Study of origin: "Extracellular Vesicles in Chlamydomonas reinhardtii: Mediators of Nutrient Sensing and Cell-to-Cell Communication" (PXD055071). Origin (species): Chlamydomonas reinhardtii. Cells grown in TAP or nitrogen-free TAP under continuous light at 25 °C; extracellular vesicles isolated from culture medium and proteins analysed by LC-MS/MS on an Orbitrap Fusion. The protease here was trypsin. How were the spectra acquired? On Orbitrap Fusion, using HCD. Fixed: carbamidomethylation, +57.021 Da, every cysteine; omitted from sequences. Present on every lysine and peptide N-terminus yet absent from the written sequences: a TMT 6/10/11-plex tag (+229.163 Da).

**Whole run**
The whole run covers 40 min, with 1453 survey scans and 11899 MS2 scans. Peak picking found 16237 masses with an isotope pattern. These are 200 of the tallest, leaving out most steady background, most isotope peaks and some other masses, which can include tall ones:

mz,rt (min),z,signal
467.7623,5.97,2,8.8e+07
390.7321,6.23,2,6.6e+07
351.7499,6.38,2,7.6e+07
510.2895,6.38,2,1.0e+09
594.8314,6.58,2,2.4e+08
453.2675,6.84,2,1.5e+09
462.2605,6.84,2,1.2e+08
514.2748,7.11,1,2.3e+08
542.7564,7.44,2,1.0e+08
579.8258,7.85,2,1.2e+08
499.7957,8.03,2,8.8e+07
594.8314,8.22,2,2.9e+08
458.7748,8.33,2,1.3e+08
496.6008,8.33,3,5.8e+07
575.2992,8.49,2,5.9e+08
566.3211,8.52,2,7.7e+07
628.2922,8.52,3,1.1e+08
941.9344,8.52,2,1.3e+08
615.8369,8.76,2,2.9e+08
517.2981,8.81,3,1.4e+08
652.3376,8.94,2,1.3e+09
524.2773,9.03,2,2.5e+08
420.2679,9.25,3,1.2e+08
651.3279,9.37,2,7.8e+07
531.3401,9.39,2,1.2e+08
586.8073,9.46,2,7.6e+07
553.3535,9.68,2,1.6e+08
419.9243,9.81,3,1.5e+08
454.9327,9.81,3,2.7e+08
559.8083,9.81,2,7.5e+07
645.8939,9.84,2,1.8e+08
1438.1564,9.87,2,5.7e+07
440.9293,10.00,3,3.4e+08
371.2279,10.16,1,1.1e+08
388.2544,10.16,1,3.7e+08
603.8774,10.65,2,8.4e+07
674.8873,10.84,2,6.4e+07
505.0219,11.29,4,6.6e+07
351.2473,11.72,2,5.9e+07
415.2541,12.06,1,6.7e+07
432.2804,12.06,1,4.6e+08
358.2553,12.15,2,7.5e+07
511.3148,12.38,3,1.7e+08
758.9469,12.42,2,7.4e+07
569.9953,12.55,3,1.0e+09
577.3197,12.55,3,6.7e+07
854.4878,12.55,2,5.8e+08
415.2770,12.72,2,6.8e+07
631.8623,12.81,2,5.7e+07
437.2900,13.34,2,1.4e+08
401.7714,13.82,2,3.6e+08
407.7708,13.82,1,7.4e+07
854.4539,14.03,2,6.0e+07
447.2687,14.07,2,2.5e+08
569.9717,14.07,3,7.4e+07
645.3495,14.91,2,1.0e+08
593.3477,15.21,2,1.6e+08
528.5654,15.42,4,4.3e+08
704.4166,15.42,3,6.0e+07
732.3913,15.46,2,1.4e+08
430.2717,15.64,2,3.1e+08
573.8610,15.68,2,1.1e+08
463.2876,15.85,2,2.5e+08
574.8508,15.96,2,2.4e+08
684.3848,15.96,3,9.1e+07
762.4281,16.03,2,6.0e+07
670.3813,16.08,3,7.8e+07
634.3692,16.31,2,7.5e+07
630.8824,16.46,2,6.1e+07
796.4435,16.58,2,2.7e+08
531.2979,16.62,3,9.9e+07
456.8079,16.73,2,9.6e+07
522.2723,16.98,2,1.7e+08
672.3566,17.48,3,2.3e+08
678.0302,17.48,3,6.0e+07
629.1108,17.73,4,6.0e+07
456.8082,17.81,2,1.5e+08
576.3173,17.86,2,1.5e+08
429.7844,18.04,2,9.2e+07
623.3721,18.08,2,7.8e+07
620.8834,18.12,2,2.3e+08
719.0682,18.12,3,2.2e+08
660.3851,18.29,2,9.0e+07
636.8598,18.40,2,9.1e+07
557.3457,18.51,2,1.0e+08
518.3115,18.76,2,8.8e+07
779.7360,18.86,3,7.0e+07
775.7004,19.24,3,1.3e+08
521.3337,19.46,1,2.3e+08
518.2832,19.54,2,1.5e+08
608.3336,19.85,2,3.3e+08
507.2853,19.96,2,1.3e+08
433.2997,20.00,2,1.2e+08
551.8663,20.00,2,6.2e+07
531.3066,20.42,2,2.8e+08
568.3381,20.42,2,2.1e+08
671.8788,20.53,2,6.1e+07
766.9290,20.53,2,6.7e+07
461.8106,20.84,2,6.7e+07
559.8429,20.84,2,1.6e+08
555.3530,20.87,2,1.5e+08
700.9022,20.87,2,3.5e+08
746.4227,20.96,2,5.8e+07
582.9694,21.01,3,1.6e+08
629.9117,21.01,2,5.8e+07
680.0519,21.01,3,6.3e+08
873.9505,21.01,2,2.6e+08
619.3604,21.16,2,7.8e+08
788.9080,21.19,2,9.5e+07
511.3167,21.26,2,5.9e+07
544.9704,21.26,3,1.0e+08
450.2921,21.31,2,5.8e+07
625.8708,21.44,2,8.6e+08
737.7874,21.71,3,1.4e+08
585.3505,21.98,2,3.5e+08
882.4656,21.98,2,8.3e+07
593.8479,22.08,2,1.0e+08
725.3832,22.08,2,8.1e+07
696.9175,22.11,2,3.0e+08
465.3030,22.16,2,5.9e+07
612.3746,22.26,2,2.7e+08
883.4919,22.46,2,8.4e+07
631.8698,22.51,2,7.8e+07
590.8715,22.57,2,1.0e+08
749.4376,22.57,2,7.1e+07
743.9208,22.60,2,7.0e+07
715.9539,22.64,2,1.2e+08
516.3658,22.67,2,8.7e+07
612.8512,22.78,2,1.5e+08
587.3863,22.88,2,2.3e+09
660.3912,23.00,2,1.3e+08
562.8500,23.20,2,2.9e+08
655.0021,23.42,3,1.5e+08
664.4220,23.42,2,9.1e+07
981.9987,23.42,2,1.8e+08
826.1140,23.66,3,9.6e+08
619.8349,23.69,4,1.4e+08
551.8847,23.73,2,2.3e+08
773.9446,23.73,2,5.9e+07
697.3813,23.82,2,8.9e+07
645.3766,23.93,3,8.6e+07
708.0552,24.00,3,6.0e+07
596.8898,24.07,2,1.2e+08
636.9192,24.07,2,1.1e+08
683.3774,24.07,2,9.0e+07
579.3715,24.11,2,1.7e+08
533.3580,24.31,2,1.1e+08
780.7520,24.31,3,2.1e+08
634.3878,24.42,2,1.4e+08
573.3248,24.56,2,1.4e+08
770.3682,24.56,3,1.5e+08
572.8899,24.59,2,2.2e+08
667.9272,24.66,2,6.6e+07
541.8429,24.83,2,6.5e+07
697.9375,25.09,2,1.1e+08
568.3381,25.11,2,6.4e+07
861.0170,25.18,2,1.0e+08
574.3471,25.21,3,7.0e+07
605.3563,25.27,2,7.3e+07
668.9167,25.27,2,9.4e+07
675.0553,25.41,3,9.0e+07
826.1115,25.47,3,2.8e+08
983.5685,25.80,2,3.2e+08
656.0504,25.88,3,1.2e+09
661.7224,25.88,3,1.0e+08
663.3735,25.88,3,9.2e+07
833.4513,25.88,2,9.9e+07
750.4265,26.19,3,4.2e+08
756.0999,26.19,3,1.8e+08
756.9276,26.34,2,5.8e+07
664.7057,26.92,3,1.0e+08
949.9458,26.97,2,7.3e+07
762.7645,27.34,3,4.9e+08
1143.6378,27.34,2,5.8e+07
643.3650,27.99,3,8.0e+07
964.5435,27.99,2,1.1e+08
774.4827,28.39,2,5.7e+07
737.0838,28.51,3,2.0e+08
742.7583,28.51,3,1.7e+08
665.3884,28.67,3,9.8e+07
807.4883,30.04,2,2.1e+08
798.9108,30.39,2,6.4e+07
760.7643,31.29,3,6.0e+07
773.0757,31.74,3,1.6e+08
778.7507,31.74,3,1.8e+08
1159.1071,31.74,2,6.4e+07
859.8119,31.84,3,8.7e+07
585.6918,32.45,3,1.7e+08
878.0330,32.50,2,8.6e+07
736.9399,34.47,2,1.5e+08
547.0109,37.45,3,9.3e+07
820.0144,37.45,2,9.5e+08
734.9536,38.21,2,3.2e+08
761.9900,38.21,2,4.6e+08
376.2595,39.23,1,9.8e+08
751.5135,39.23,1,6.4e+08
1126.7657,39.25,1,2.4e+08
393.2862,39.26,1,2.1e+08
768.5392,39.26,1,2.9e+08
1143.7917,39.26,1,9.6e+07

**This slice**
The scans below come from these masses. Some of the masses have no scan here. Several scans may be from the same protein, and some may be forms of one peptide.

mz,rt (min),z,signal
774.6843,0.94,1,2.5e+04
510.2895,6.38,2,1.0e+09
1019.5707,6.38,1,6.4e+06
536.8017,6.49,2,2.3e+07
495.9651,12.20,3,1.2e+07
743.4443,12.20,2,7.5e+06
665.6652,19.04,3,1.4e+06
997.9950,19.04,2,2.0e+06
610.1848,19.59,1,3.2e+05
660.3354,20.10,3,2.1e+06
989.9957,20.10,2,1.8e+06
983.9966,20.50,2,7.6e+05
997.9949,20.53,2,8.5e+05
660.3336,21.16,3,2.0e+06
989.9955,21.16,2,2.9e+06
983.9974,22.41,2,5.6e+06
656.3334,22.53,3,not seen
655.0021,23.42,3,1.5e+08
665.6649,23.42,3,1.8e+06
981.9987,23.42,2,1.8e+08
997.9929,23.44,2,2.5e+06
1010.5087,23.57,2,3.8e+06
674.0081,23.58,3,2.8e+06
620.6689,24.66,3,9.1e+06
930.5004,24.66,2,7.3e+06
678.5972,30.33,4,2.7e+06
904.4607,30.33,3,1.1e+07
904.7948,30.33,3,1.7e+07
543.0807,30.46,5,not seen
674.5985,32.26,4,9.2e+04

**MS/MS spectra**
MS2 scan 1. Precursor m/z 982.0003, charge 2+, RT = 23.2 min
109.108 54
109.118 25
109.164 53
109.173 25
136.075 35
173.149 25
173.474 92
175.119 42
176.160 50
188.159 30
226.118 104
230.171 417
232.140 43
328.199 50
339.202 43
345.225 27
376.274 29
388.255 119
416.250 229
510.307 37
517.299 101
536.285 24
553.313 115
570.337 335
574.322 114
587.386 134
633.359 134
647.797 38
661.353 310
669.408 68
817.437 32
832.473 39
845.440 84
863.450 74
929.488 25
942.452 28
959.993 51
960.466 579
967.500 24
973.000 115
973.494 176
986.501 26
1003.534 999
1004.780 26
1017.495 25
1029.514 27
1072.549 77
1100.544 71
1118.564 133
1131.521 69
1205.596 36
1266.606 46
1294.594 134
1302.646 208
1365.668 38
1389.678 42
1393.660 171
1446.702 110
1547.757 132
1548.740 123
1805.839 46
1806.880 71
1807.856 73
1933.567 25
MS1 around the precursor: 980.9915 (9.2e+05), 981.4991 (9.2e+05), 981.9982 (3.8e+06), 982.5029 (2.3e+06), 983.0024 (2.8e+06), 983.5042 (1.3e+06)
What each peak is: 175.12 y1 +R, 232.14 y2 +G, 345.23 y3 +L, 570.34 y5 +PQ, 669.41 y6 +V, 832.47 y7 +Y, 1003.53 y9 +GN, 1118.56 y10 +D, 1205.60 y11 +S, 1302.65 y12 +P, 1389.68 y13 +S, 1446.70 y14 +G, 1547.76 y15 +T, 416.25 b1 +W, 517.30 b2 +T, 574.32 b3 +G, 661.35 b4 +S, 845.44 b6 +PS, 960.47 b7 +D, 1017.50 b8 +G, 1131.52 b9 +N, 1294.59 b10 +Y, 1393.66 b11 +V, 328.20 y3-NH3, 553.31 y5-NH3, 929.49 y8-NH3, 986.50 y9-NH3, 1100.54 y10-H2O, 942.45 b7-H2O, 388.26 a1, 633.36 a4, 1266.61 a10, 1365.67 a11, 973.00 parent-H2O(2+), 973.49 parent-NH3(2+), 226.12 int PQ, 339.20 int PQL, 136.08 Imm-Y, 230.17 cleaved tag
First choice: WTGSPSDGNYVPQLGR (99%)

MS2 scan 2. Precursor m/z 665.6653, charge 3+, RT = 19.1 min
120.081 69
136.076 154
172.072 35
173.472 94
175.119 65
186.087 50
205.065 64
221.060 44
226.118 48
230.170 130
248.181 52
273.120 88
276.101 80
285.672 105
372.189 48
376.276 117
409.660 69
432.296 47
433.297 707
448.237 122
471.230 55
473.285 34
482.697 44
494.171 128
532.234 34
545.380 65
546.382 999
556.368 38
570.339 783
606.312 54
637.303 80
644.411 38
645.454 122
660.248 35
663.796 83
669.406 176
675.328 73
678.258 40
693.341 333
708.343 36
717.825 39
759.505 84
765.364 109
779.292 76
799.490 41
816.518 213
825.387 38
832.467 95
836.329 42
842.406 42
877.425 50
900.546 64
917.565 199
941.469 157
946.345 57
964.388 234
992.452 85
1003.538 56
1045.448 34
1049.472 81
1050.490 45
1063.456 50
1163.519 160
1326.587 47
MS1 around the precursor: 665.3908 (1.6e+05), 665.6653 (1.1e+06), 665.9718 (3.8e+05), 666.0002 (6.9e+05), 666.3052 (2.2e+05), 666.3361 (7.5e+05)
Against scan 1, the neutral mass is about 31.99 Da heavier. Recurring here: scan 1's y1, y5, y6, y7 and y9. Moved by the same mass: that scan's b1 to 448.24, b3 to 606.31, b4 to 693.34, b6 to 877.43, b7 to 992.45.
What each peak is: 175.12 y1 +R, 473.29 y4 +QLG, 570.34 y5 +P, 285.67 y5(2+), 669.41 y6 +V, 832.47 y7 +Y, 1003.54 y9 +GN, 448.24 b1 +W(diox), 606.31 b3 +TG, 693.34 b4 +S, 877.43 b6 +PS, 992.45 b7 +D, 1049.47 b8 +G, 1163.52 b9 +N, 1326.59 b10 +Y, 765.36 y15-H2O(2+), 675.33 b4-H2O, 136.08 Imm-Y, 230.17 cleaved tag
First choice: W(diox)TGSPSDGNYVPQLGR (90%)

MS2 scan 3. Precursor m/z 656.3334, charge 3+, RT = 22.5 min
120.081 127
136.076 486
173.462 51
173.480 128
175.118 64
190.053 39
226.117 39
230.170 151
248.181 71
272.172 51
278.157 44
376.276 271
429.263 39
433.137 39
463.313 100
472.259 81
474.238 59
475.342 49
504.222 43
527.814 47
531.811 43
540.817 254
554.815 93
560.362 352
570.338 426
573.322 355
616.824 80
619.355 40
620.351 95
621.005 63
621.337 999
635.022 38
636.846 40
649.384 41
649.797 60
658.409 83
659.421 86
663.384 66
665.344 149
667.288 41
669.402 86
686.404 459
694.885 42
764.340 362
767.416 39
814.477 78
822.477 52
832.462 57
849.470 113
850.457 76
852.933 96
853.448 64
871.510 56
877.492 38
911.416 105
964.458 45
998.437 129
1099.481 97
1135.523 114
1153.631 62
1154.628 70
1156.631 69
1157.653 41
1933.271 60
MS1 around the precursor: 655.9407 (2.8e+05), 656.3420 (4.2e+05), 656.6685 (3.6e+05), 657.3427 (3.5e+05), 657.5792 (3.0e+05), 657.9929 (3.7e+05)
What each peak is: 175.12 y1 +R, 570.34 y5, 669.40 y6 +V, 832.46 y7 +Y, 665.34 b4, 964.46 b7 +PSD, 1135.52 b9 +GN, 136.08 Imm-Y, 230.17 cleaved tag
First choice: W(kyn)TGSPSDGNYVPQLGR (35%); or something unlisted (65%)

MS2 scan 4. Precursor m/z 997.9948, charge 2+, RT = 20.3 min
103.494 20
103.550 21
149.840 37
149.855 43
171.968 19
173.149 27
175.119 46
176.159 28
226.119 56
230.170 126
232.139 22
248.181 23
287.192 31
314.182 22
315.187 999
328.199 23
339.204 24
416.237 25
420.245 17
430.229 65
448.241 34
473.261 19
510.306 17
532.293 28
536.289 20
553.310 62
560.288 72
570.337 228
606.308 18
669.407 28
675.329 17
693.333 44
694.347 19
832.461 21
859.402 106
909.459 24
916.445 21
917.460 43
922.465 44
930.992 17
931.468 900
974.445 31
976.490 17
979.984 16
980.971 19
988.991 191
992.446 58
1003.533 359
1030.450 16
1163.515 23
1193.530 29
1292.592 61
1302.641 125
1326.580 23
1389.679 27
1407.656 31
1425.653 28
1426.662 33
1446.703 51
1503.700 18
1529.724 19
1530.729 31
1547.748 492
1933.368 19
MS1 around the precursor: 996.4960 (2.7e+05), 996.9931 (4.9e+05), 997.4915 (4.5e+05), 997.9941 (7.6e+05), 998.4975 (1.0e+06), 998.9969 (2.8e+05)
The same neutral mass as scan 2, at another charge. Recurring here: scan 2's b7, b9, b10, y1, y5, y6, y7 and y9.
What each peak is: 175.12 y1 +R, 232.14 y2 +G, 570.34 y5 +PQL, 669.41 y6 +V, 832.46 y7 +Y, 1003.53 y9 +GN, 1302.64 y12 +PSD, 1389.68 y13 +S, 1446.70 y14 +G, 1547.75 y15 +T, 448.24 b1 +W(diox), 606.31 b3 +TG, 693.33 b4 +S, 992.45 b7 +PSD, 1163.52 b9 +GN, 1326.58 b10 +Y, 1425.65 b11 +V, 328.20 y3-NH3, 553.31 y5-NH3, 1529.72 y15-H2O, 1530.73 y15-NH3, 675.33 b4-H2O, 974.45 b7-H2O, 1407.66 b11-H2O, 420.25 a1, 988.99 parent-H2O(2+), 226.12 int PQ, 339.20 int PQL, 230.17 cleaved tag, 1426.66 b11 13C
First choice: W(diox)TGSPSDGNYVPQLGR (90%)

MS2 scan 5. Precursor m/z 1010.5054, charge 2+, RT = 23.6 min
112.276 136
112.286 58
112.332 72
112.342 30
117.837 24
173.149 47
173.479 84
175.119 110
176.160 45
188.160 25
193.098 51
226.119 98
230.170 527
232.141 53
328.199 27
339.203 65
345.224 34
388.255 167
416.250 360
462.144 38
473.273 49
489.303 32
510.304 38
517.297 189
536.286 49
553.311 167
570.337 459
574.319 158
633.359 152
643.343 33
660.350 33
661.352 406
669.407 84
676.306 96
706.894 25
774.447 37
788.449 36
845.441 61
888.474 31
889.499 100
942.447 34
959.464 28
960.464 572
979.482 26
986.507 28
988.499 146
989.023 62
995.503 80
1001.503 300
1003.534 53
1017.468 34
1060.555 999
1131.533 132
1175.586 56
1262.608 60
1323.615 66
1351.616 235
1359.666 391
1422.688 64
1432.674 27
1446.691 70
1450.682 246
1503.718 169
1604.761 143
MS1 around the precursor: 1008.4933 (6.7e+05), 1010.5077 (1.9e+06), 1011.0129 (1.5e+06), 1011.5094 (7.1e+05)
What each peak is: -
First choice: no confident match

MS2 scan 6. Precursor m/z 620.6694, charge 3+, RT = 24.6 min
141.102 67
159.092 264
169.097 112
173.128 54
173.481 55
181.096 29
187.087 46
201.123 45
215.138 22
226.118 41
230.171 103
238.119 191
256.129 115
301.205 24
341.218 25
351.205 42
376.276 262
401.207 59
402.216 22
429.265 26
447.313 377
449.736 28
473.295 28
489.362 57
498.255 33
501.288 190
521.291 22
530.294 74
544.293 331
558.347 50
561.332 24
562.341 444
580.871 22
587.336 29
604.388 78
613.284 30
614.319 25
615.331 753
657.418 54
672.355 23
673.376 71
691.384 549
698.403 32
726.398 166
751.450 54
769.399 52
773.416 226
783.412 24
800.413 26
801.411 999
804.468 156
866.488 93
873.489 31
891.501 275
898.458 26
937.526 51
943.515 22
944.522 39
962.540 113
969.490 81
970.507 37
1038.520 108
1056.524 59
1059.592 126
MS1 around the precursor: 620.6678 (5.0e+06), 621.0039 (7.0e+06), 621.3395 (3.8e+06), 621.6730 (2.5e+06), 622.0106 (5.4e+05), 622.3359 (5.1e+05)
What each peak is: 376.28 y1 +K, 447.31 y2 +A, 562.34 y3 +D, 691.38 y4 +E, 804.47 y5 +L, 891.50 y6 +S, 962.54 y7 +A, 1059.59 y8 +P, 530.29 y8(2+), 301.21 b1 +A, 429.27 b2 +Q, 544.29 b3 +D, 615.33 b4 +A, 801.41 b5 +W, 898.46 b6 +P, 1056.52 b8 +AS, 673.38 y4-H2O, 873.49 y6-H2O, 944.52 y7-H2O, 521.29 y8-H2O(2+), 1038.52 b8-H2O, 587.34 a4, 773.42 a5, 141.10 int PA-CO, 169.10 int PA, 173.13 int SL-CO, 201.12 int SL, 238.12 int PAS-H2O, 256.13 int PAS, 401.21 int ASLE, 498.26 int PASLE, 613.28 int PASLED, 159.09 Imm-W, 230.17 cleaved tag
First choice: AQDAWPASLEDAK (99%)

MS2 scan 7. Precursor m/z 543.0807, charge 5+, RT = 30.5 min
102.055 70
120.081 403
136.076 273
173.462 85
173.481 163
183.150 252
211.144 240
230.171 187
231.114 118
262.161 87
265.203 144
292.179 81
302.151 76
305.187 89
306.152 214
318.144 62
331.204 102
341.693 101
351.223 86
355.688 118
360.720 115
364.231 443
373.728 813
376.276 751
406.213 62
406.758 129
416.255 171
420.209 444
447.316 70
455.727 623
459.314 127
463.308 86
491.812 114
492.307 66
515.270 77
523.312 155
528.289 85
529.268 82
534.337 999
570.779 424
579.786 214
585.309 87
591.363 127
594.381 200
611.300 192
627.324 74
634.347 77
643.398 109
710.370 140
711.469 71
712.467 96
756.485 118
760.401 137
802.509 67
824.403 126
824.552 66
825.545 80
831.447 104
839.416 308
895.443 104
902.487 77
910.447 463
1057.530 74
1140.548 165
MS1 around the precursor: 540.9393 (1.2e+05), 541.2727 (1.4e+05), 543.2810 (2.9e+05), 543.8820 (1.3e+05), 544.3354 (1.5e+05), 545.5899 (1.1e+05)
What each peak is: 376.28 y1 +K, 523.31 y2 +M(ox), 262.16 y2(2+), 824.40 y5 +GDE, 895.44 y6 +A, 611.30 b3 +HED, 306.15 b3(2+), 710.37 b4 +V, 355.69 b4(2+), 839.42 b5 +E, 420.21 b5(2+), 910.45 b6 +A, 455.73 b6(2+), 579.79 b8(2+) +FT, 459.31 y2-CH4SO, 634.35 y3-H2O, 760.40 y5-CH4SO, 831.45 y6-CH4SO, 1140.55 b8-H2O, 570.78 b8-H2O(2+), 627.32 b9-H2O(2+), 183.15 int IP-CO, 211.14 int IP, 102.06 Imm-E, 120.08 Imm-F, 136.08 Imm-Y, 230.17 cleaved tag
First choice: HEDVEAFTIPLYTAAGDEM(ox)K (99%)

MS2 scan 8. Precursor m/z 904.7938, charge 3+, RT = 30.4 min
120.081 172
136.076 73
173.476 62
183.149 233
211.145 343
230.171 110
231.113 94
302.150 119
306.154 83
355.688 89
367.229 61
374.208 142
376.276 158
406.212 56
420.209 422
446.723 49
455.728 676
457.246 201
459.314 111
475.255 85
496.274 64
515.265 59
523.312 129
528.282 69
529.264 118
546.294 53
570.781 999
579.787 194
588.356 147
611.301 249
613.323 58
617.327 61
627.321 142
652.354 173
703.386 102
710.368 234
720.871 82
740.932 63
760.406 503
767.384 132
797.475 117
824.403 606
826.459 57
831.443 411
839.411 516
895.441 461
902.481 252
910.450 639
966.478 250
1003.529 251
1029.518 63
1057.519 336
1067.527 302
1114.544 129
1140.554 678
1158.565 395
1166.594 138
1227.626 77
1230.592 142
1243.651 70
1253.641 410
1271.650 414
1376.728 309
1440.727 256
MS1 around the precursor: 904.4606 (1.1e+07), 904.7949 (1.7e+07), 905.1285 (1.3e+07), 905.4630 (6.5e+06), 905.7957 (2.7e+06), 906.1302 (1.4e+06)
What each peak is: 376.28 y1 +K, 523.31 y2 +M(ox), 652.35 y3 +E, 767.38 y4 +D, 824.40 y5 +G, 895.44 y6 +A, 966.48 y7 +A, 1067.53 y8 +T, 1230.59 y9 +Y, 1440.73 y11 +PL, 720.87 y11(2+), 367.23 b1 +H, 496.27 b2 +E, 611.30 b3 +D, 306.15 b3(2+), 710.37 b4 +V, 355.69 b4(2+), 839.41 b5 +E, 420.21 b5(2+), 910.45 b6 +A, 455.73 b6(2+), 1057.52 b7 +F, 529.26 b7(2+), 1158.57 b8 +T, 579.79 b8(2+), 1271.65 b9 +I, 459.31 y2-CH4SO, 588.36 y3-CH4SO, 703.39 y4-CH4SO, 760.41 y5-CH4SO, 831.44 y6-CH4SO, 902.48 y7-CH4SO, 1003.53 y8-CH4SO, 1166.59 y9-CH4SO, 1376.73 y11-CH4SO, 446.72 b6-H2O(2+), 1140.55 b8-H2O, 570.78 b8-H2O(2+), 1253.64 b9-H2O, 627.32 b9-H2O(2+), 1029.52 a7, 1243.65 a9, 183.15 int IP-CO, 211.15 int IP, 374.21 int PLY, 475.26 int PLYT, 546.29 int PLYTA, 617.33 int PLYTAA, 120.08 Imm-F, 136.08 Imm-Y, 230.17 cleaved tag
First choice: HEDVEAFTIPLYTAAGDEM(ox)K picked at isotope +1 (99%)

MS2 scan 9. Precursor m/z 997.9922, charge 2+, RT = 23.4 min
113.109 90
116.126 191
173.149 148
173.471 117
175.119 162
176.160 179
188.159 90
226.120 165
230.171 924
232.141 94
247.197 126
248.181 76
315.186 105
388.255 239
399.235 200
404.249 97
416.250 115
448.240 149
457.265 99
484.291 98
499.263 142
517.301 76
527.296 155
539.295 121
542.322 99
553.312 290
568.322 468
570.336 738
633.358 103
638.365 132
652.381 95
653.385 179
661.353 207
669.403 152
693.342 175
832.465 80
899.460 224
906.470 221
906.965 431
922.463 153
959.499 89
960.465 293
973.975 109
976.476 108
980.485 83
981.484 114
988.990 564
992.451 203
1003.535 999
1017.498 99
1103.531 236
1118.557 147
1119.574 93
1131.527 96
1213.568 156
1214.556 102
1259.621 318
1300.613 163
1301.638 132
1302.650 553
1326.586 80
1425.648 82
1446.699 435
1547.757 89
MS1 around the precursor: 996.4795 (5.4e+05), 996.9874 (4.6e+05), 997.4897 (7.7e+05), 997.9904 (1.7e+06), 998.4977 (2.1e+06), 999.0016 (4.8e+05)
The same neutral mass as scan 2, in a different charge state, but 4 min later. Recurring here: that scan's b4, b7, b10, y1, y5, y6, y7 and y9.
What each peak is: 175.12 y1 +R, 232.14 y2 +G, 570.34 y5 +PQL, 669.40 y6 +V, 832.47 y7 +Y, 1003.54 y9 +GN, 1118.56 y10 +D, 1302.65 y12 +PS, 1446.70 y14 +GS, 1547.76 y15 +T, 448.24 b1 +W(diox), 693.34 b4 +TGS, 992.45 b7 +PSD, 1326.59 b10 +GNY, 1425.65 b11 +V, 553.31 y5-NH3, 652.38 y6-NH3, 988.99 parent-H2O(2+), 230.17 cleaved tag
First choice: W(diox)TGSPSDGNYVPQLGR (90%)

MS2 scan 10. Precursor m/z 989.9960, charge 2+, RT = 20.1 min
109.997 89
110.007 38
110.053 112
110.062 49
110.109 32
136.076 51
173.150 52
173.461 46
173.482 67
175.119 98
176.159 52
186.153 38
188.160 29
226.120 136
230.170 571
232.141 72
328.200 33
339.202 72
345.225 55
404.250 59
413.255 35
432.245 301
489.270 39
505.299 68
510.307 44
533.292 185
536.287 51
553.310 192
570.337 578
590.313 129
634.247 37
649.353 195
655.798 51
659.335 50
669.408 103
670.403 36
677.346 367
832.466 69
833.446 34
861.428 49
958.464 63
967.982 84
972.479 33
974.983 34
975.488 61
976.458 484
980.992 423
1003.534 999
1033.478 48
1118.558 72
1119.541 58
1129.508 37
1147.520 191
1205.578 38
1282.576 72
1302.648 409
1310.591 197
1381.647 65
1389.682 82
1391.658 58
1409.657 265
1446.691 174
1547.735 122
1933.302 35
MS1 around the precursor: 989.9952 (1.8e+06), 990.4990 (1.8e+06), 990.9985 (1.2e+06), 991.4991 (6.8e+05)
Against scan 1, this peptide measures about 15.99 Da heavier. Shared peaks include scan 1's y6, y7, y9, y10, y12, y13, y14 and y15. Moved by the same mass: that scan's b1 to 432.25, b2 to 533.29, b3 to 590.31, b4 to 677.35, b6 to 861.43.
What each peak is: 175.12 y1 +R, 232.14 y2 +G, 345.23 y3 +L, 570.34 y5 +PQ, 669.41 y6 +V, 832.47 y7 +Y, 1003.53 y9 +GN, 1118.56 y10 +D, 1302.65 y12 +PS, 1389.68 y13 +S, 1446.69 y14 +G, 1547.74 y15 +T, 432.25 b1 +W(ox), 533.29 b2 +T, 590.31 b3 +G, 677.35 b4 +S, 861.43 b6 +PS, 976.46 b7 +D, 1033.48 b8 +G, 1147.52 b9 +N, 1310.59 b10 +Y, 1409.66 b11 +V, 328.20 y3-NH3, 553.31 y5-NH3, 659.34 b4-H2O, 1129.51 b9-H2O, 404.25 a1, 505.30 a2, 649.35 a4, 980.99 parent-H2O(2+), 226.12 int PQ, 339.20 int PQL, 634.25 int PSDGNY, 136.08 Imm-Y, 230.17 cleaved tag
First choice: W(ox)TGSPSDGNYVPQLGR (90%)

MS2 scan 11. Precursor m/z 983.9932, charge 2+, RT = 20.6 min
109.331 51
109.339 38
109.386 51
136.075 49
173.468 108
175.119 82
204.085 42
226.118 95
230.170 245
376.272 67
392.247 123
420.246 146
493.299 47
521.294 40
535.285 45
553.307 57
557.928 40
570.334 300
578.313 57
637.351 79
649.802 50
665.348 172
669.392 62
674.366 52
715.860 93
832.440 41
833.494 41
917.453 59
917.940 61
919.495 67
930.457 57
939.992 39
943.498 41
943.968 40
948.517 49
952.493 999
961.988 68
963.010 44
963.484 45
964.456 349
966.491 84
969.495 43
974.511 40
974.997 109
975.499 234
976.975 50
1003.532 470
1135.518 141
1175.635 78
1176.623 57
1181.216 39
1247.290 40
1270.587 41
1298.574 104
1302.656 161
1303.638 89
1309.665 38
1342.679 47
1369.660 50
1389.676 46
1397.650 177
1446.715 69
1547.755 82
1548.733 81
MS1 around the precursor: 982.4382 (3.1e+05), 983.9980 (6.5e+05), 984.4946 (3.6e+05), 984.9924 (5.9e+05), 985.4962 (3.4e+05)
Relative to scan 1, the neutral mass is about 3.99 Da heavier. Shared peaks include scan 1's y1, y5, y6, y9, y12, y13, y14 and y15. Shifted by that mass: scan 1's b1 to 420.25, b2 to 521.29, b3 to 578.31, b4 to 665.35, b7 to 964.46.
What each peak is: 175.12 y1 +R, 570.33 y5, 669.39 y6 +V, 1003.53 y9 +GNY, 1302.66 y12 +PSD, 1389.68 y13 +S, 1446.72 y14 +G, 1547.76 y15 +T, 420.25 b1 +W(kyn), 521.29 b2 +T, 578.31 b3 +G, 665.35 b4 +S, 964.46 b7 +PSD, 1135.52 b9 +GN, 1298.57 b10 +Y, 1397.65 b11 +V, 553.31 y5-NH3, 392.25 a1, 493.30 a2, 637.35 a4, 1270.59 a10, 1369.66 a11, 975.00 parent-H2O(2+), 975.50 parent-NH3(2+), 226.12 int PQ, 136.08 Imm-Y, 230.17 cleaved tag
First choice: W(kyn)TGSPSDGNYVPQLGR (90%)

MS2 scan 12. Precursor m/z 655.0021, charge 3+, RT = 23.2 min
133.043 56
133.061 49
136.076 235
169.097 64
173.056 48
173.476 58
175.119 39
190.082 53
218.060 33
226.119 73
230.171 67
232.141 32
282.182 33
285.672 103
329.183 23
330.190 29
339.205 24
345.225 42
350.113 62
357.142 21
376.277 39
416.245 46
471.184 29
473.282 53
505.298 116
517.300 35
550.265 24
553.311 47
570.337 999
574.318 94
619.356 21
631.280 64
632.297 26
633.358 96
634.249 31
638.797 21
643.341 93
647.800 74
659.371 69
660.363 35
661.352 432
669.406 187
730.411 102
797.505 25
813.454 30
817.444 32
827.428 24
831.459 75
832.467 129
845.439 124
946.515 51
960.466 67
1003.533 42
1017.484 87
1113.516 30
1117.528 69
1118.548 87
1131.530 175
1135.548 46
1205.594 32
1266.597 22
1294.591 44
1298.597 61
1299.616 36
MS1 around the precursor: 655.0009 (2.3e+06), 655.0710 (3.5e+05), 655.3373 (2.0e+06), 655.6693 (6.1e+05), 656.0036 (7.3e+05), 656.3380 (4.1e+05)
The same neutral mass as scan 1, in a different charge state and at about the same time. Recurring here: scan 1's y1, y2, y3, y5, y6, y7, y9 and y11.
What each peak is: 175.12 y1 +R, 232.14 y2 +G, 345.23 y3 +L, 473.28 y4 +Q, 570.34 y5 +P, 285.67 y5(2+), 669.41 y6 +V, 832.47 y7 +Y, 946.52 y8 +N, 1003.53 y9 +G, 1205.59 y11 +SD, 416.25 b1 +W, 517.30 b2 +T, 574.32 b3 +G, 661.35 b4 +S, 845.44 b6 +PS, 960.47 b7 +D, 1017.48 b8 +G, 1131.53 b9 +N, 1294.59 b10 +Y, 553.31 y5-NH3, 643.34 b4-H2O, 827.43 b6-H2O, 1113.52 b9-H2O, 633.36 a4, 817.44 a6, 1266.60 a10, 173.06 int DG, 226.12 int PQ, 339.21 int PQL, 357.14 int PSDG, 471.18 int PSDGN, 634.25 int PSDGNY, 136.08 Imm-Y, 230.17 cleaved tag
First choice: WTGSPSDGNYVPQLGR (99%)

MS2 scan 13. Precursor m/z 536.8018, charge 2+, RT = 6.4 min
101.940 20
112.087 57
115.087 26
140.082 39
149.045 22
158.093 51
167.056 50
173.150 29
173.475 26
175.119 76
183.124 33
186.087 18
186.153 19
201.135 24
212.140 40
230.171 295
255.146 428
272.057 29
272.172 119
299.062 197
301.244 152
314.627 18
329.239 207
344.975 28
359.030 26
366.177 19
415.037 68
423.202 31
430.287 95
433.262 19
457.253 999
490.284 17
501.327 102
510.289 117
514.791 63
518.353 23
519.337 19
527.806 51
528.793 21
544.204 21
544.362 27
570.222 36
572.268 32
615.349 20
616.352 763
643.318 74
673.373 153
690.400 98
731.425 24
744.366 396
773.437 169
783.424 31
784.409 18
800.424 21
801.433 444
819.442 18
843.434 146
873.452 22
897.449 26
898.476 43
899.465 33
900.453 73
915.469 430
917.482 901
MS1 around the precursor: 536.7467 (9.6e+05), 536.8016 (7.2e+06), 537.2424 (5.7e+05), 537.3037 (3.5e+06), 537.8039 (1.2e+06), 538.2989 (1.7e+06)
What each peak is: 175.12 y1 +R, 272.17 y2 +P, 457.25 y4 +GQ, 643.32 y6 +AD, 744.37 y7 +T, 329.24 b1 +V, 430.29 b2 +T, 501.33 b3 +A, 616.35 b4 +D, 673.37 b5 +G, 801.43 b6 +Q, 158.09 y1-NH3, 255.15 y2-NH3, 783.42 b6-H2O, 784.41 b6-NH3, 301.24 a1, 773.44 a6, 186.09 int GQ, 112.09 Imm-R-NH3, 230.17 cleaved tag
First choice: VTADGQPR (99%)

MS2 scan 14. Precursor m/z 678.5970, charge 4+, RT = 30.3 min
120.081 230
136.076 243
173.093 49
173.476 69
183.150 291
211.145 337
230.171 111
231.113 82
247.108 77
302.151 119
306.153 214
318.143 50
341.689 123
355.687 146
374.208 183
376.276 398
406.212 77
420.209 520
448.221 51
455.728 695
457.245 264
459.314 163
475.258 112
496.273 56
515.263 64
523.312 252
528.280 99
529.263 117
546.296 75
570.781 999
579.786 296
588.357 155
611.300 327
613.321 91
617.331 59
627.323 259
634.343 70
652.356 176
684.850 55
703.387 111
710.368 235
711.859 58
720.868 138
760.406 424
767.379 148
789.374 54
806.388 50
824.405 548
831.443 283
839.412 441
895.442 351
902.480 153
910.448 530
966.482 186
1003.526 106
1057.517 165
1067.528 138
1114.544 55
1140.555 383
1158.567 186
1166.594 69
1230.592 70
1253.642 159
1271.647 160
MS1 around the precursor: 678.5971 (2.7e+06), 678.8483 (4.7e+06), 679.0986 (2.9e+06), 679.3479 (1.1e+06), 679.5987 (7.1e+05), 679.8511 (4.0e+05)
The same neutral mass as scan 7, at another charge and at about the same time. Shared peaks include that scan's b5(2+), b6, b6(2+), b8(2+), y1, y2, y5 and y6.
What each peak is: 376.28 y1 +K, 523.31 y2 +M(ox), 652.36 y3 +E, 767.38 y4 +D, 824.41 y5 +G, 895.44 y6 +A, 448.22 y6(2+), 966.48 y7 +A, 1067.53 y8 +T, 1230.59 y9 +Y, 720.87 y11(2+) +PL, 496.27 b2 +HE, 611.30 b3 +D, 306.15 b3(2+), 710.37 b4 +V, 355.69 b4(2+), 839.41 b5 +E, 420.21 b5(2+), 910.45 b6 +A, 455.73 b6(2+), 1057.52 b7 +F, 529.26 b7(2+), 1158.57 b8 +T, 579.79 b8(2+), 1271.65 b9 +I, 684.85 b10(2+) +P, 459.31 y2-CH4SO, 588.36 y3-CH4SO, 634.34 y3-H2O, 703.39 y4-CH4SO, 760.41 y5-CH4SO, 806.39 y5-H2O, 831.44 y6-CH4SO, 902.48 y7-CH4SO, 1003.53 y8-CH4SO, 1166.59 y9-CH4SO, 711.86 y11-H2O(2+), 1140.56 b8-H2O, 570.78 b8-H2O(2+), 1253.64 b9-H2O, 627.32 b9-H2O(2+), 173.09 int TA, 183.15 int IP-CO, 211.15 int IP, 374.21 int PLY, 475.26 int PLYT, 546.30 int PLYTA, 617.33 int PLYTAA, 120.08 Imm-F, 136.08 Imm-Y, 230.17 cleaved tag
First choice: HEDVEAFTIPLYTAAGDEM(ox)K (99%)

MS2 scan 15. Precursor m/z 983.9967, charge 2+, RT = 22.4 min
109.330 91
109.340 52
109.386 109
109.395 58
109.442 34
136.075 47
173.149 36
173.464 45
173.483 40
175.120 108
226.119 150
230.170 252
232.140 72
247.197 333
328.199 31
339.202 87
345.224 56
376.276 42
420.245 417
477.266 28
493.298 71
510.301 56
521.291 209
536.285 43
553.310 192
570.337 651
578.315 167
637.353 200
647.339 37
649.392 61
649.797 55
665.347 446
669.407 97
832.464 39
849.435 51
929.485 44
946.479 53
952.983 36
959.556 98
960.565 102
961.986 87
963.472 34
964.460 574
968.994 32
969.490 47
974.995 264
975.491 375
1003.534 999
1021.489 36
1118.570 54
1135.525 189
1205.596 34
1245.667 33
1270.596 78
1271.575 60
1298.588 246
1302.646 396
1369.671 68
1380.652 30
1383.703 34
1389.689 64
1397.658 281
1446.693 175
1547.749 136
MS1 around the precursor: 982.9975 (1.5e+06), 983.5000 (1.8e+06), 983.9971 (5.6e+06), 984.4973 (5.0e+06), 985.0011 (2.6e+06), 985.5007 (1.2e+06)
The same precursor as scan 11, but 2 min later. Shared peaks include scan 11's y1, y5, y6, y9, y12, y13, y14 and y15.
What each peak is: 175.12 y1 +R, 232.14 y2 +G, 345.22 y3 +L, 570.34 y5 +PQ, 669.41 y6 +V, 832.46 y7 +Y, 1003.53 y9 +GN, 1118.57 y10 +D, 1205.60 y11 +S, 1302.65 y12 +P, 1389.69 y13 +S, 1446.69 y14 +G, 1547.75 y15 +T, 420.25 b1 +W(kyn), 521.29 b2 +T, 578.32 b3 +G, 665.35 b4 +S, 849.44 b6 +PS, 964.46 b7 +D, 1021.49 b8 +G, 1135.53 b9 +N, 1298.59 b10 +Y, 1397.66 b11 +V, 328.20 y3-NH3, 553.31 y5-NH3, 929.49 y8-NH3, 647.34 b4-H2O, 493.30 a2, 637.35 a4, 1270.60 a10, 975.00 parent-H2O(2+), 975.49 parent-NH3(2+), 226.12 int PQ, 339.20 int PQL, 136.08 Imm-Y, 230.17 cleaved tag
First choice: W(kyn)TGSPSDGNYVPQLGR (90%)

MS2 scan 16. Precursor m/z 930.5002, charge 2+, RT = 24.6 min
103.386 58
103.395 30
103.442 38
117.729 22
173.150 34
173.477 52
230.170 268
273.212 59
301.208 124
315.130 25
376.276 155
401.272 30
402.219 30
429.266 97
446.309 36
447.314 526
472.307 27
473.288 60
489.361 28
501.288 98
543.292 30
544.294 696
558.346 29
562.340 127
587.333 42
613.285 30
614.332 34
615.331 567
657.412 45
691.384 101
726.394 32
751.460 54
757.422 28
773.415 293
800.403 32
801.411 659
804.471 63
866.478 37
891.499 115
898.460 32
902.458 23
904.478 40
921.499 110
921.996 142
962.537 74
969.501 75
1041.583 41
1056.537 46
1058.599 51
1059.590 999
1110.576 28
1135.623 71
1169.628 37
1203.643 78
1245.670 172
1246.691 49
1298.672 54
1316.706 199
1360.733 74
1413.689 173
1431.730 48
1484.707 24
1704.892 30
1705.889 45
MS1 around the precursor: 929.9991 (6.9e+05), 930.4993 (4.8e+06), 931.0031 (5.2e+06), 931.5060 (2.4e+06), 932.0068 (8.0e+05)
Same neutral mass as scan 6, at another charge and at about the same time. Shared peaks include scan 6's y1, y2, y3, y4, y5, y6, y7 and y8.
What each peak is: 376.28 y1 +K, 447.31 y2 +A, 562.34 y3 +D, 691.38 y4 +E, 804.47 y5 +L, 891.50 y6 +S, 962.54 y7 +A, 1059.59 y8 +P, 1245.67 y9 +W, 1316.71 y10 +A, 1431.73 y11 +D, 301.21 b1 +A, 429.27 b2 +Q, 544.29 b3 +D, 615.33 b4 +A, 801.41 b5 +W, 898.46 b6 +P, 969.50 b7 +A, 1056.54 b8 +S, 1298.67 b10 +LE, 1413.69 b11 +D, 1041.58 y8-H2O, 614.33 y9-H2O(2+), 273.21 a1, 401.27 a2, 587.33 a4, 773.42 a5, 921.50 parent-H2O(2+), 315.13 int QDA, 613.29 int PASLED, 230.17 cleaved tag, 922.00 parent-H2O(2+) 13C
First choice: AQDAWPASLEDAK (99%)

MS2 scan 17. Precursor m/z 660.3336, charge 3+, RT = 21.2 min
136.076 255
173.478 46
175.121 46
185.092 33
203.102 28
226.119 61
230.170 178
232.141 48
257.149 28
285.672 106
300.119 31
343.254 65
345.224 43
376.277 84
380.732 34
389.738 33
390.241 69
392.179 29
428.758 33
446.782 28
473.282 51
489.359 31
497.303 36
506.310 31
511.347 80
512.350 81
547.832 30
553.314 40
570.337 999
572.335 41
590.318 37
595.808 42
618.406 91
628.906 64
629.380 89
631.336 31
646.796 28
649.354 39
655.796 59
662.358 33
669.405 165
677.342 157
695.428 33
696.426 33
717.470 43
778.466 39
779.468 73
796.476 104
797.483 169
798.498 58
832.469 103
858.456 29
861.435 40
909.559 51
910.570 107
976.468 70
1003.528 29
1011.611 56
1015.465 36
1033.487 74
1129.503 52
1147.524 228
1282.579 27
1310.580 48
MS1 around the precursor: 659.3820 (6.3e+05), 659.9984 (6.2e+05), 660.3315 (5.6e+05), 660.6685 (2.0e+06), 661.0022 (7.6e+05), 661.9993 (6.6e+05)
The same neutral mass as scan 10, in a different charge state. Recurring here: that scan's b10, y1, y2, y3, y5, y6, y7 and y9.
What each peak is: 175.12 y1 +R, 232.14 y2 +G, 345.22 y3 +L, 473.28 y4 +Q, 570.34 y5 +P, 285.67 y5(2+), 669.41 y6 +V, 832.47 y7 +Y, 1003.53 y9 +GN, 590.32 b3 +W(ox)TG, 677.34 b4 +S, 861.44 b6 +PS, 976.47 b7 +D, 1033.49 b8 +G, 1147.52 b9 +N, 1310.58 b10 +Y, 553.31 y5-NH3, 1015.47 b8-H2O, 1129.50 b9-H2O, 649.35 a4, 185.09 int SP, 226.12 int PQ, 300.12 int PSD, 136.08 Imm-Y, 230.17 cleaved tag
First choice: W(ox)TGSPSDGNYVPQLGR (70%); or something unlisted (30%)

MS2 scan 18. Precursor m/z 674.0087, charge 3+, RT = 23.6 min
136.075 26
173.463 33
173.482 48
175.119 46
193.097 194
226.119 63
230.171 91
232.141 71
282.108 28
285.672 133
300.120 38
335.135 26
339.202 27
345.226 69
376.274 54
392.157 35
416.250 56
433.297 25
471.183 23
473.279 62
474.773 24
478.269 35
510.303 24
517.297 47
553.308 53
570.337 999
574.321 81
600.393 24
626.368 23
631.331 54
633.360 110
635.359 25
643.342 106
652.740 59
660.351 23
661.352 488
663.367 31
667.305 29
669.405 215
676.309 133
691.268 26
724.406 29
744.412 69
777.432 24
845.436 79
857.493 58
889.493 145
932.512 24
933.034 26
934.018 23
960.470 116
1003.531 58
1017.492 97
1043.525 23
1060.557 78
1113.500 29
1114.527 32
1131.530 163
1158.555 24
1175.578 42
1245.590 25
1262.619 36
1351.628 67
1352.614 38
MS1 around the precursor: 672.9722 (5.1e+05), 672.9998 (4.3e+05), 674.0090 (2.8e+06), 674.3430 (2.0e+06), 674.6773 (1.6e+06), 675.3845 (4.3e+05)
What each peak is: -
First choice: no confident match

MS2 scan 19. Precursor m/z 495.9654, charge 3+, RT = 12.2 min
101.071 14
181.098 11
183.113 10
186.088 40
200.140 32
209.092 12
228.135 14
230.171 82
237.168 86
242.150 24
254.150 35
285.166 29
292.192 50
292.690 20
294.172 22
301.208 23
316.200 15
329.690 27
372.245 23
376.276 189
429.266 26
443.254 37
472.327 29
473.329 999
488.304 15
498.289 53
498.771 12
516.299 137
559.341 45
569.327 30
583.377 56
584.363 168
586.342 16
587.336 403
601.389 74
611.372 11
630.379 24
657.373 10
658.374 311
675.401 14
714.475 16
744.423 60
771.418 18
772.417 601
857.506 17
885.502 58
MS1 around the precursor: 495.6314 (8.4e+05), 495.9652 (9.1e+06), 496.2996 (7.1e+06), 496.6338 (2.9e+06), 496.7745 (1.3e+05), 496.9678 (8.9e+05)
What each peak is: 376.28 y1 +K, 473.33 y2 +P, 237.17 y2(2+), 601.39 y3 +Q, 714.48 y4 +I, 301.21 b1 +A, 372.25 b2 +A, 429.27 b3 +G, 516.30 b4 +S, 587.34 b5 +A, 658.37 b6 +A, 772.42 b7 +N, 885.50 b8 +I, 583.38 y3-H2O, 584.36 y3-NH3, 498.29 b4-H2O, 569.33 b5-H2O, 488.30 a4, 559.34 a5, 630.38 a6, 744.42 a7, 857.51 a8, 186.09 int AN, 200.14 int NI-CO, 228.14 int NI, 242.15 int IQ, 101.07 Imm-Q, 230.17 cleaved tag
First choice: AAGSAANIQPK (99%)

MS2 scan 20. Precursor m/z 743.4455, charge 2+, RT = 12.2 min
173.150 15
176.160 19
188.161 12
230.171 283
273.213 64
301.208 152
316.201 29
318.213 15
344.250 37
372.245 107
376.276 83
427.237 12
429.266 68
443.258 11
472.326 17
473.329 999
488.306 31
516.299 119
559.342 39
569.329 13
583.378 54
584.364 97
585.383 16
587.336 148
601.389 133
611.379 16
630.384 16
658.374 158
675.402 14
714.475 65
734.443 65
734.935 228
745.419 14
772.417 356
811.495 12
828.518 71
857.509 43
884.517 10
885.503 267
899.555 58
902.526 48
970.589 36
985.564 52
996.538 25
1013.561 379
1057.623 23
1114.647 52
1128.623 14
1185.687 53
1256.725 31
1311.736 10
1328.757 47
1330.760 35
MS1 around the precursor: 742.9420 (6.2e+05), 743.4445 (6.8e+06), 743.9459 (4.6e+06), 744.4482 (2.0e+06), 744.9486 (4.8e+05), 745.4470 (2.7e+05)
The same neutral mass as scan 19, in a different charge state and at about the same time. The peaks in common include scan 19's b5, b6, b7, b8, y1, y2, y3 and y4.
What each peak is: 376.28 y1 +K, 473.33 y2 +P, 601.39 y3 +Q, 714.48 y4 +I, 828.52 y5 +N, 899.56 y6 +A, 970.59 y7 +A, 1057.62 y8 +S, 1114.65 y9 +G, 1185.69 y10 +A, 301.21 b1 +A, 372.25 b2 +A, 429.27 b3 +G, 516.30 b4 +S, 587.34 b5 +A, 658.37 b6 +A, 772.42 b7 +N, 885.50 b8 +I, 1013.56 b9 +Q, 583.38 y3-H2O, 584.36 y3-NH3, 811.50 y5-NH3, 569.33 b5-H2O, 996.54 b9-NH3, 273.21 a1, 344.25 a2, 488.31 a4, 559.34 a5, 857.51 a8, 985.56 a9, 734.44 parent-H2O(2+), 734.94 parent-NH3(2+), 230.17 cleaved tag
First choice: AAGSAANIQPK (99%)

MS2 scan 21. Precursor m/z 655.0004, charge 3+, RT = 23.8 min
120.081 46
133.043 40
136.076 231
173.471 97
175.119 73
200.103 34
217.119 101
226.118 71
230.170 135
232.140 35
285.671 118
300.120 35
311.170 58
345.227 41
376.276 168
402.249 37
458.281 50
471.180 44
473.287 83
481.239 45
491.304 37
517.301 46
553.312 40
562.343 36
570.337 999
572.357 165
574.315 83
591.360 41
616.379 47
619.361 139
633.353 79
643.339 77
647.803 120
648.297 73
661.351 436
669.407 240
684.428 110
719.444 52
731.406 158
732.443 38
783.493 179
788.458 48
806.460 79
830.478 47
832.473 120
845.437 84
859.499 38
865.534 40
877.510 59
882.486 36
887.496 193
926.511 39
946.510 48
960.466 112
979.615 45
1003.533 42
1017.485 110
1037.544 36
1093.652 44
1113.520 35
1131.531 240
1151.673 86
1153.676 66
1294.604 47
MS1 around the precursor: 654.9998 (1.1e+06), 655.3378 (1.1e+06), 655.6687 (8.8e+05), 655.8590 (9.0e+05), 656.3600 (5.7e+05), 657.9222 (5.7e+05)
The same precursor as scan 12. Recurring here: scan 12's y3, y4, y5, y5(2+), y6, y7, y8 and y9.
What each peak is: 175.12 y1 +R, 232.14 y2 +G, 345.23 y3 +L, 473.29 y4 +Q, 570.34 y5 +P, 285.67 y5(2+), 669.41 y6 +V, 832.47 y7 +Y, 946.51 y8 +N, 1003.53 y9 +G, 517.30 b2 +WT, 574.32 b3 +G, 661.35 b4 +S, 845.44 b6 +PS, 960.47 b7 +D, 1017.49 b8 +G, 1131.53 b9 +N, 1294.60 b10 +Y, 553.31 y5-NH3, 643.34 b4-H2O, 1113.52 b9-H2O, 633.35 a4, 226.12 int PQ, 300.12 int PSD, 136.08 Imm-Y, 230.17 cleaved tag
First choice: WTGSPSDGNYVPQLGR (99%)

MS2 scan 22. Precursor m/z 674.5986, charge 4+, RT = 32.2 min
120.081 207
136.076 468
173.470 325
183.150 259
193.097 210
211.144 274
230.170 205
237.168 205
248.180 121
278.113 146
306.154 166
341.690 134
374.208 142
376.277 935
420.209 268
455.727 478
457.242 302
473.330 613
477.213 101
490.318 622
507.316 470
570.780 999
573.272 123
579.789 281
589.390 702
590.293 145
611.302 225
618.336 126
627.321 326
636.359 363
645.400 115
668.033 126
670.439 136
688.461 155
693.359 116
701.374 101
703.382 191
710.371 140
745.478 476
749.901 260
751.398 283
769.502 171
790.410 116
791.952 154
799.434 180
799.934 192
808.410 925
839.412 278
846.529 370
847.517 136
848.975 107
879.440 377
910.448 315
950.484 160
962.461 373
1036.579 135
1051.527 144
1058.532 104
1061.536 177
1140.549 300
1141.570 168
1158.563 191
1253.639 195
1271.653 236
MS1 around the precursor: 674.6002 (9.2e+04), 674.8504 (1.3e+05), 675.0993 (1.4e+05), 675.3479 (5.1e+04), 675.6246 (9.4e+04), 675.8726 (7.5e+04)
Compared with scan 14, the neutral mass is about 15.99 Da lighter. The peaks in common include scan 14's b5, b5(2+), b6, b6(2+), b8, b8(2+), b9 and y1. Shifted by that mass: scan 14's y2 to 507.32, y3 to 636.36, y4 to 751.40, y5 to 808.41, y6 to 879.44.
What each peak is: 376.28 y1 +K, 507.32 y2 +M, 636.36 y3 +E, 751.40 y4 +D, 808.41 y5 +G, 879.44 y6 +A, 950.48 y7 +A, 1051.53 y8 +T, 611.30 b3 +HED, 306.15 b3(2+), 710.37 b4 +V, 839.41 b5 +E, 420.21 b5(2+), 910.45 b6 +A, 455.73 b6(2+), 1158.56 b8 +FT, 579.79 b8(2+), 1271.65 b9 +I, 790.41 y5-H2O, 1140.55 b8-H2O, 570.78 b8-H2O(2+), 1253.64 b9-H2O, 627.32 b9-H2O(2+), 183.15 int IP-CO, 211.14 int IP, 374.21 int PLY, 120.08 Imm-F, 136.08 Imm-Y, 230.17 cleaved tag
First choice: HEDVEAFTIPLYTAAGDEMK (99%)

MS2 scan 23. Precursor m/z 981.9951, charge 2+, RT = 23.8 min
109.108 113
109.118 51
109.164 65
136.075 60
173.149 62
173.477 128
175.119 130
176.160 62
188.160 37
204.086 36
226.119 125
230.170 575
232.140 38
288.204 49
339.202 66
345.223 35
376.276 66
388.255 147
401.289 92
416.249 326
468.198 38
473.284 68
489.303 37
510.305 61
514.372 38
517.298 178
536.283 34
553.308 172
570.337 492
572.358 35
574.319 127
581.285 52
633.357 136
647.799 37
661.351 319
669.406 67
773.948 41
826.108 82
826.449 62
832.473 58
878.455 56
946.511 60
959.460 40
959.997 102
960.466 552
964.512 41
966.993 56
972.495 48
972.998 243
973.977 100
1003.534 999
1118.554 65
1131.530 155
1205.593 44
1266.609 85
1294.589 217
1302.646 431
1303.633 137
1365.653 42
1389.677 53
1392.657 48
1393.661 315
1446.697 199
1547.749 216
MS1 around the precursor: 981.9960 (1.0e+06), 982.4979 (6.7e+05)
The same neutral mass as scan 21, in a different charge state and at about the same time. The peaks in common include that scan's y2, y3, y4, y5, y6, y7, y8 and y9.
What each peak is: 175.12 y1 +R, 232.14 y2 +G, 345.22 y3 +L, 473.28 y4 +Q, 570.34 y5 +P, 669.41 y6 +V, 832.47 y7 +Y, 946.51 y8 +N, 1003.53 y9 +G, 1118.55 y10 +D, 1205.59 y11 +S, 1302.65 y12 +P, 1389.68 y13 +S, 1446.70 y14 +G, 1547.75 y15 +T, 416.25 b1 +W, 517.30 b2 +T, 574.32 b3 +G, 661.35 b4 +S, 960.47 b7 +PSD, 1131.53 b9 +GN, 1294.59 b10 +Y, 1393.66 b11 +V, 553.31 y5-NH3, 388.26 a1, 489.30 a2, 633.36 a4, 973.00 parent-H2O(2+), 226.12 int PQ, 339.20 int PQL, 136.08 Imm-Y, 230.17 cleaved tag
First choice: WTGSPSDGNYVPQLGR (99%)

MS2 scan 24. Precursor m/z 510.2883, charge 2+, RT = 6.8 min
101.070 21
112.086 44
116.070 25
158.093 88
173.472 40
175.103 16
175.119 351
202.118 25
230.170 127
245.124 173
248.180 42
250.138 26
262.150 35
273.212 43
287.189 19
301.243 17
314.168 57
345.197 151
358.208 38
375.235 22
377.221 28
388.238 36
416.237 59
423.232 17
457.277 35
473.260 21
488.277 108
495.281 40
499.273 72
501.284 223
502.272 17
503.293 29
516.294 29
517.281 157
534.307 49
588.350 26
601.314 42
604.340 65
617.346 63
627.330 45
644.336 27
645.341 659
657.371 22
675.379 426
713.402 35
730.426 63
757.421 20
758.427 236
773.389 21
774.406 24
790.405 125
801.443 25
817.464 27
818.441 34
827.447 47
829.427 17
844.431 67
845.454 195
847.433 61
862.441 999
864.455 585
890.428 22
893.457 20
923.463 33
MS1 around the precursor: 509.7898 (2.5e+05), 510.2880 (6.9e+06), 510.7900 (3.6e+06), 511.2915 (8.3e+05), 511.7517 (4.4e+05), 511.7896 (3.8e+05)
What each peak is: 175.12 y1 +R, 262.15 y2 +S, 375.24 y3 +I, 503.29 y4 +Q, 604.34 y5 +T, 675.38 y6 +A, 345.20 b1 +D, 416.24 b2 +A, 517.28 b3 +T, 645.34 b4 +Q, 758.43 b5 +I, 845.45 b6 +S, 158.09 y1-NH3, 245.12 y2-NH3, 358.21 y3-NH3, 657.37 y6-H2O, 499.27 b3-H2O, 627.33 b4-H2O, 827.45 b6-H2O, 388.24 a2, 617.35 a4, 730.43 a5, 817.46 a6, 501.28 parent-H2O(2+), 101.07 Imm-Q, 112.09 Imm-R-NH3, 230.17 cleaved tag
First choice: DATQISR (99%)

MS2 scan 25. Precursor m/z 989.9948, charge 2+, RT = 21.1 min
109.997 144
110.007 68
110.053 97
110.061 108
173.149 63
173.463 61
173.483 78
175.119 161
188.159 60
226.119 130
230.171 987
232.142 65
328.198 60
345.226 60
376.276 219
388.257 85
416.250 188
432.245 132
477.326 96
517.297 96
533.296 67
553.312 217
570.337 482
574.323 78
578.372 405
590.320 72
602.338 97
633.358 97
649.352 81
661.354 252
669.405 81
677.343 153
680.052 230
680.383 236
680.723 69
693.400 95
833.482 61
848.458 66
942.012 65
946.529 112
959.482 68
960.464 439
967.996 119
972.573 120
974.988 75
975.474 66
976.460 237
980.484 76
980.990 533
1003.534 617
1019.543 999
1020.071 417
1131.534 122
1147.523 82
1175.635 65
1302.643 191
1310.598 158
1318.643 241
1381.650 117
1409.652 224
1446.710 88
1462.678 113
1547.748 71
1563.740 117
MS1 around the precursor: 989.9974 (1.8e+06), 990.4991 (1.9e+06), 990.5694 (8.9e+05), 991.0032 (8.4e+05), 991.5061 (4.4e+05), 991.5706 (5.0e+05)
The same precursor as scan 10. Shared peaks include that scan's y2, y3, y5, y6, y9, y12, y14 and y15.
What each peak is: 175.12 y1 +R, 232.14 y2 +G, 345.23 y3 +L, 570.34 y5 +PQ, 669.41 y6 +V, 1003.53 y9 +GNY, 1302.64 y12 +PSD, 1446.71 y14 +GS, 1547.75 y15 +T, 432.25 b1 +W(ox), 533.30 b2 +T, 590.32 b3 +G, 677.34 b4 +S, 976.46 b7 +PSD, 1147.52 b9 +GN, 1310.60 b10 +Y, 1409.65 b11 +V, 328.20 y3-NH3, 553.31 y5-NH3, 649.35 a4, 980.99 parent-H2O(2+), 230.17 cleaved tag
First choice: W(ox)TGSPSDGNYVPQLGR (60%); or WTGSP(ox)SDGNYVPQLGR (10%); or something unlisted (30%)

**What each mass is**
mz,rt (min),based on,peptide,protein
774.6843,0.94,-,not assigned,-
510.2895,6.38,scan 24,DATQISR,Flagellar associated protein (A0A2K3E0C1)
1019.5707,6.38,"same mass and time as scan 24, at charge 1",DATQISR,Flagellar associated protein (A0A2K3E0C1)
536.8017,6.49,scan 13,VTADGQPR,Flagellar associated protein (A0A2K3E0C1)
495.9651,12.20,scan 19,AAGSAANIQPK,Flagellar associated protein (A0A2K3E0C1)
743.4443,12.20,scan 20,AAGSAANIQPK,Flagellar associated protein (A0A2K3E0C1)
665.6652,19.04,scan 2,W(diox)TGSPSDGNYVPQLGR,Flagellar associated protein (A0A2K3E0C1)
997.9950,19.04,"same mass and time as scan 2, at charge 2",W(diox)TGSPSDGNYVPQLGR,Flagellar associated protein (A0A2K3E0C1)
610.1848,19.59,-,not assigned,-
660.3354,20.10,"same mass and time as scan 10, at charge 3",W(ox)TGSPSDGNYVPQLGR,Flagellar associated protein (A0A2K3E0C1)
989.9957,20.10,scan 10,W(ox)TGSPSDGNYVPQLGR,Flagellar associated protein (A0A2K3E0C1)
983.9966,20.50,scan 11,W(kyn)TGSPSDGNYVPQLGR,Flagellar associated protein (A0A2K3E0C1)
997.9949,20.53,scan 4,W(diox)TGSPSDGNYVPQLGR,Flagellar associated protein (A0A2K3E0C1)
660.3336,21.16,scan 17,W(ox)TGSPSDGNYVPQLGR (uncertain),"Flagellar associated protein (A0A2K3E0C1), if the peptide is right"
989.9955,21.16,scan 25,W(ox)TGSPSDGNYVPQLGR (uncertain),"Flagellar associated protein (A0A2K3E0C1), if the peptide is right"
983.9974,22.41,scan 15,W(kyn)TGSPSDGNYVPQLGR,Flagellar associated protein (A0A2K3E0C1)
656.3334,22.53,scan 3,W(kyn)TGSPSDGNYVPQLGR (only a guess),"Flagellar associated protein (A0A2K3E0C1), if the peptide is right"
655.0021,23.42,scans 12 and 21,WTGSPSDGNYVPQLGR,Flagellar associated protein (A0A2K3E0C1)
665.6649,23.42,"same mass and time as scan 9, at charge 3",W(diox)TGSPSDGNYVPQLGR,Flagellar associated protein (A0A2K3E0C1)
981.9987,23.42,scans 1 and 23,WTGSPSDGNYVPQLGR,Flagellar associated protein (A0A2K3E0C1)
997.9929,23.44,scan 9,W(diox)TGSPSDGNYVPQLGR,Flagellar associated protein (A0A2K3E0C1)
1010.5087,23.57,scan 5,not assigned,-
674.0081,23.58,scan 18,not assigned,-
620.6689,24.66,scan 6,AQDAWPASLEDAK,Flagellar associated protein (A0A2K3E0C1)
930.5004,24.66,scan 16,AQDAWPASLEDAK,Flagellar associated protein (A0A2K3E0C1)
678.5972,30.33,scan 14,HEDVEAFTIPLYTAAGDEM(ox)K,Flagellar associated protein (A0A2K3E0C1)
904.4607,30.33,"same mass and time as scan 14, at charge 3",HEDVEAFTIPLYTAAGDEM(ox)K,Flagellar associated protein (A0A2K3E0C1)
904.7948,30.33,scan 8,HEDVEAFTIPLYTAAGDEM(ox)K picked at isotope +1,Flagellar associated protein (A0A2K3E0C1)
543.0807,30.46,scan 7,HEDVEAFTIPLYTAAGDEM(ox)K,Flagellar associated protein (A0A2K3E0C1)
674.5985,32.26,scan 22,HEDVEAFTIPLYTAAGDEMK,Flagellar associated protein (A0A2K3E0C1)

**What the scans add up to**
- Scans 1, 2, 4, 6, 7, 8, 9, 10, 11, 12, 13, 14, 15, 16, 19, 20, 21, 22, 23 and 24: 6 peptides of Flagellar associated protein (CHLRE_02g077800v5, A0A2K3E0C1). These scans cover residues 64-71, 163-175, 185-204, 676-682, 701-716 and 749-759 of its 813 residues. Scans 3, 17 and 25 may belong here too.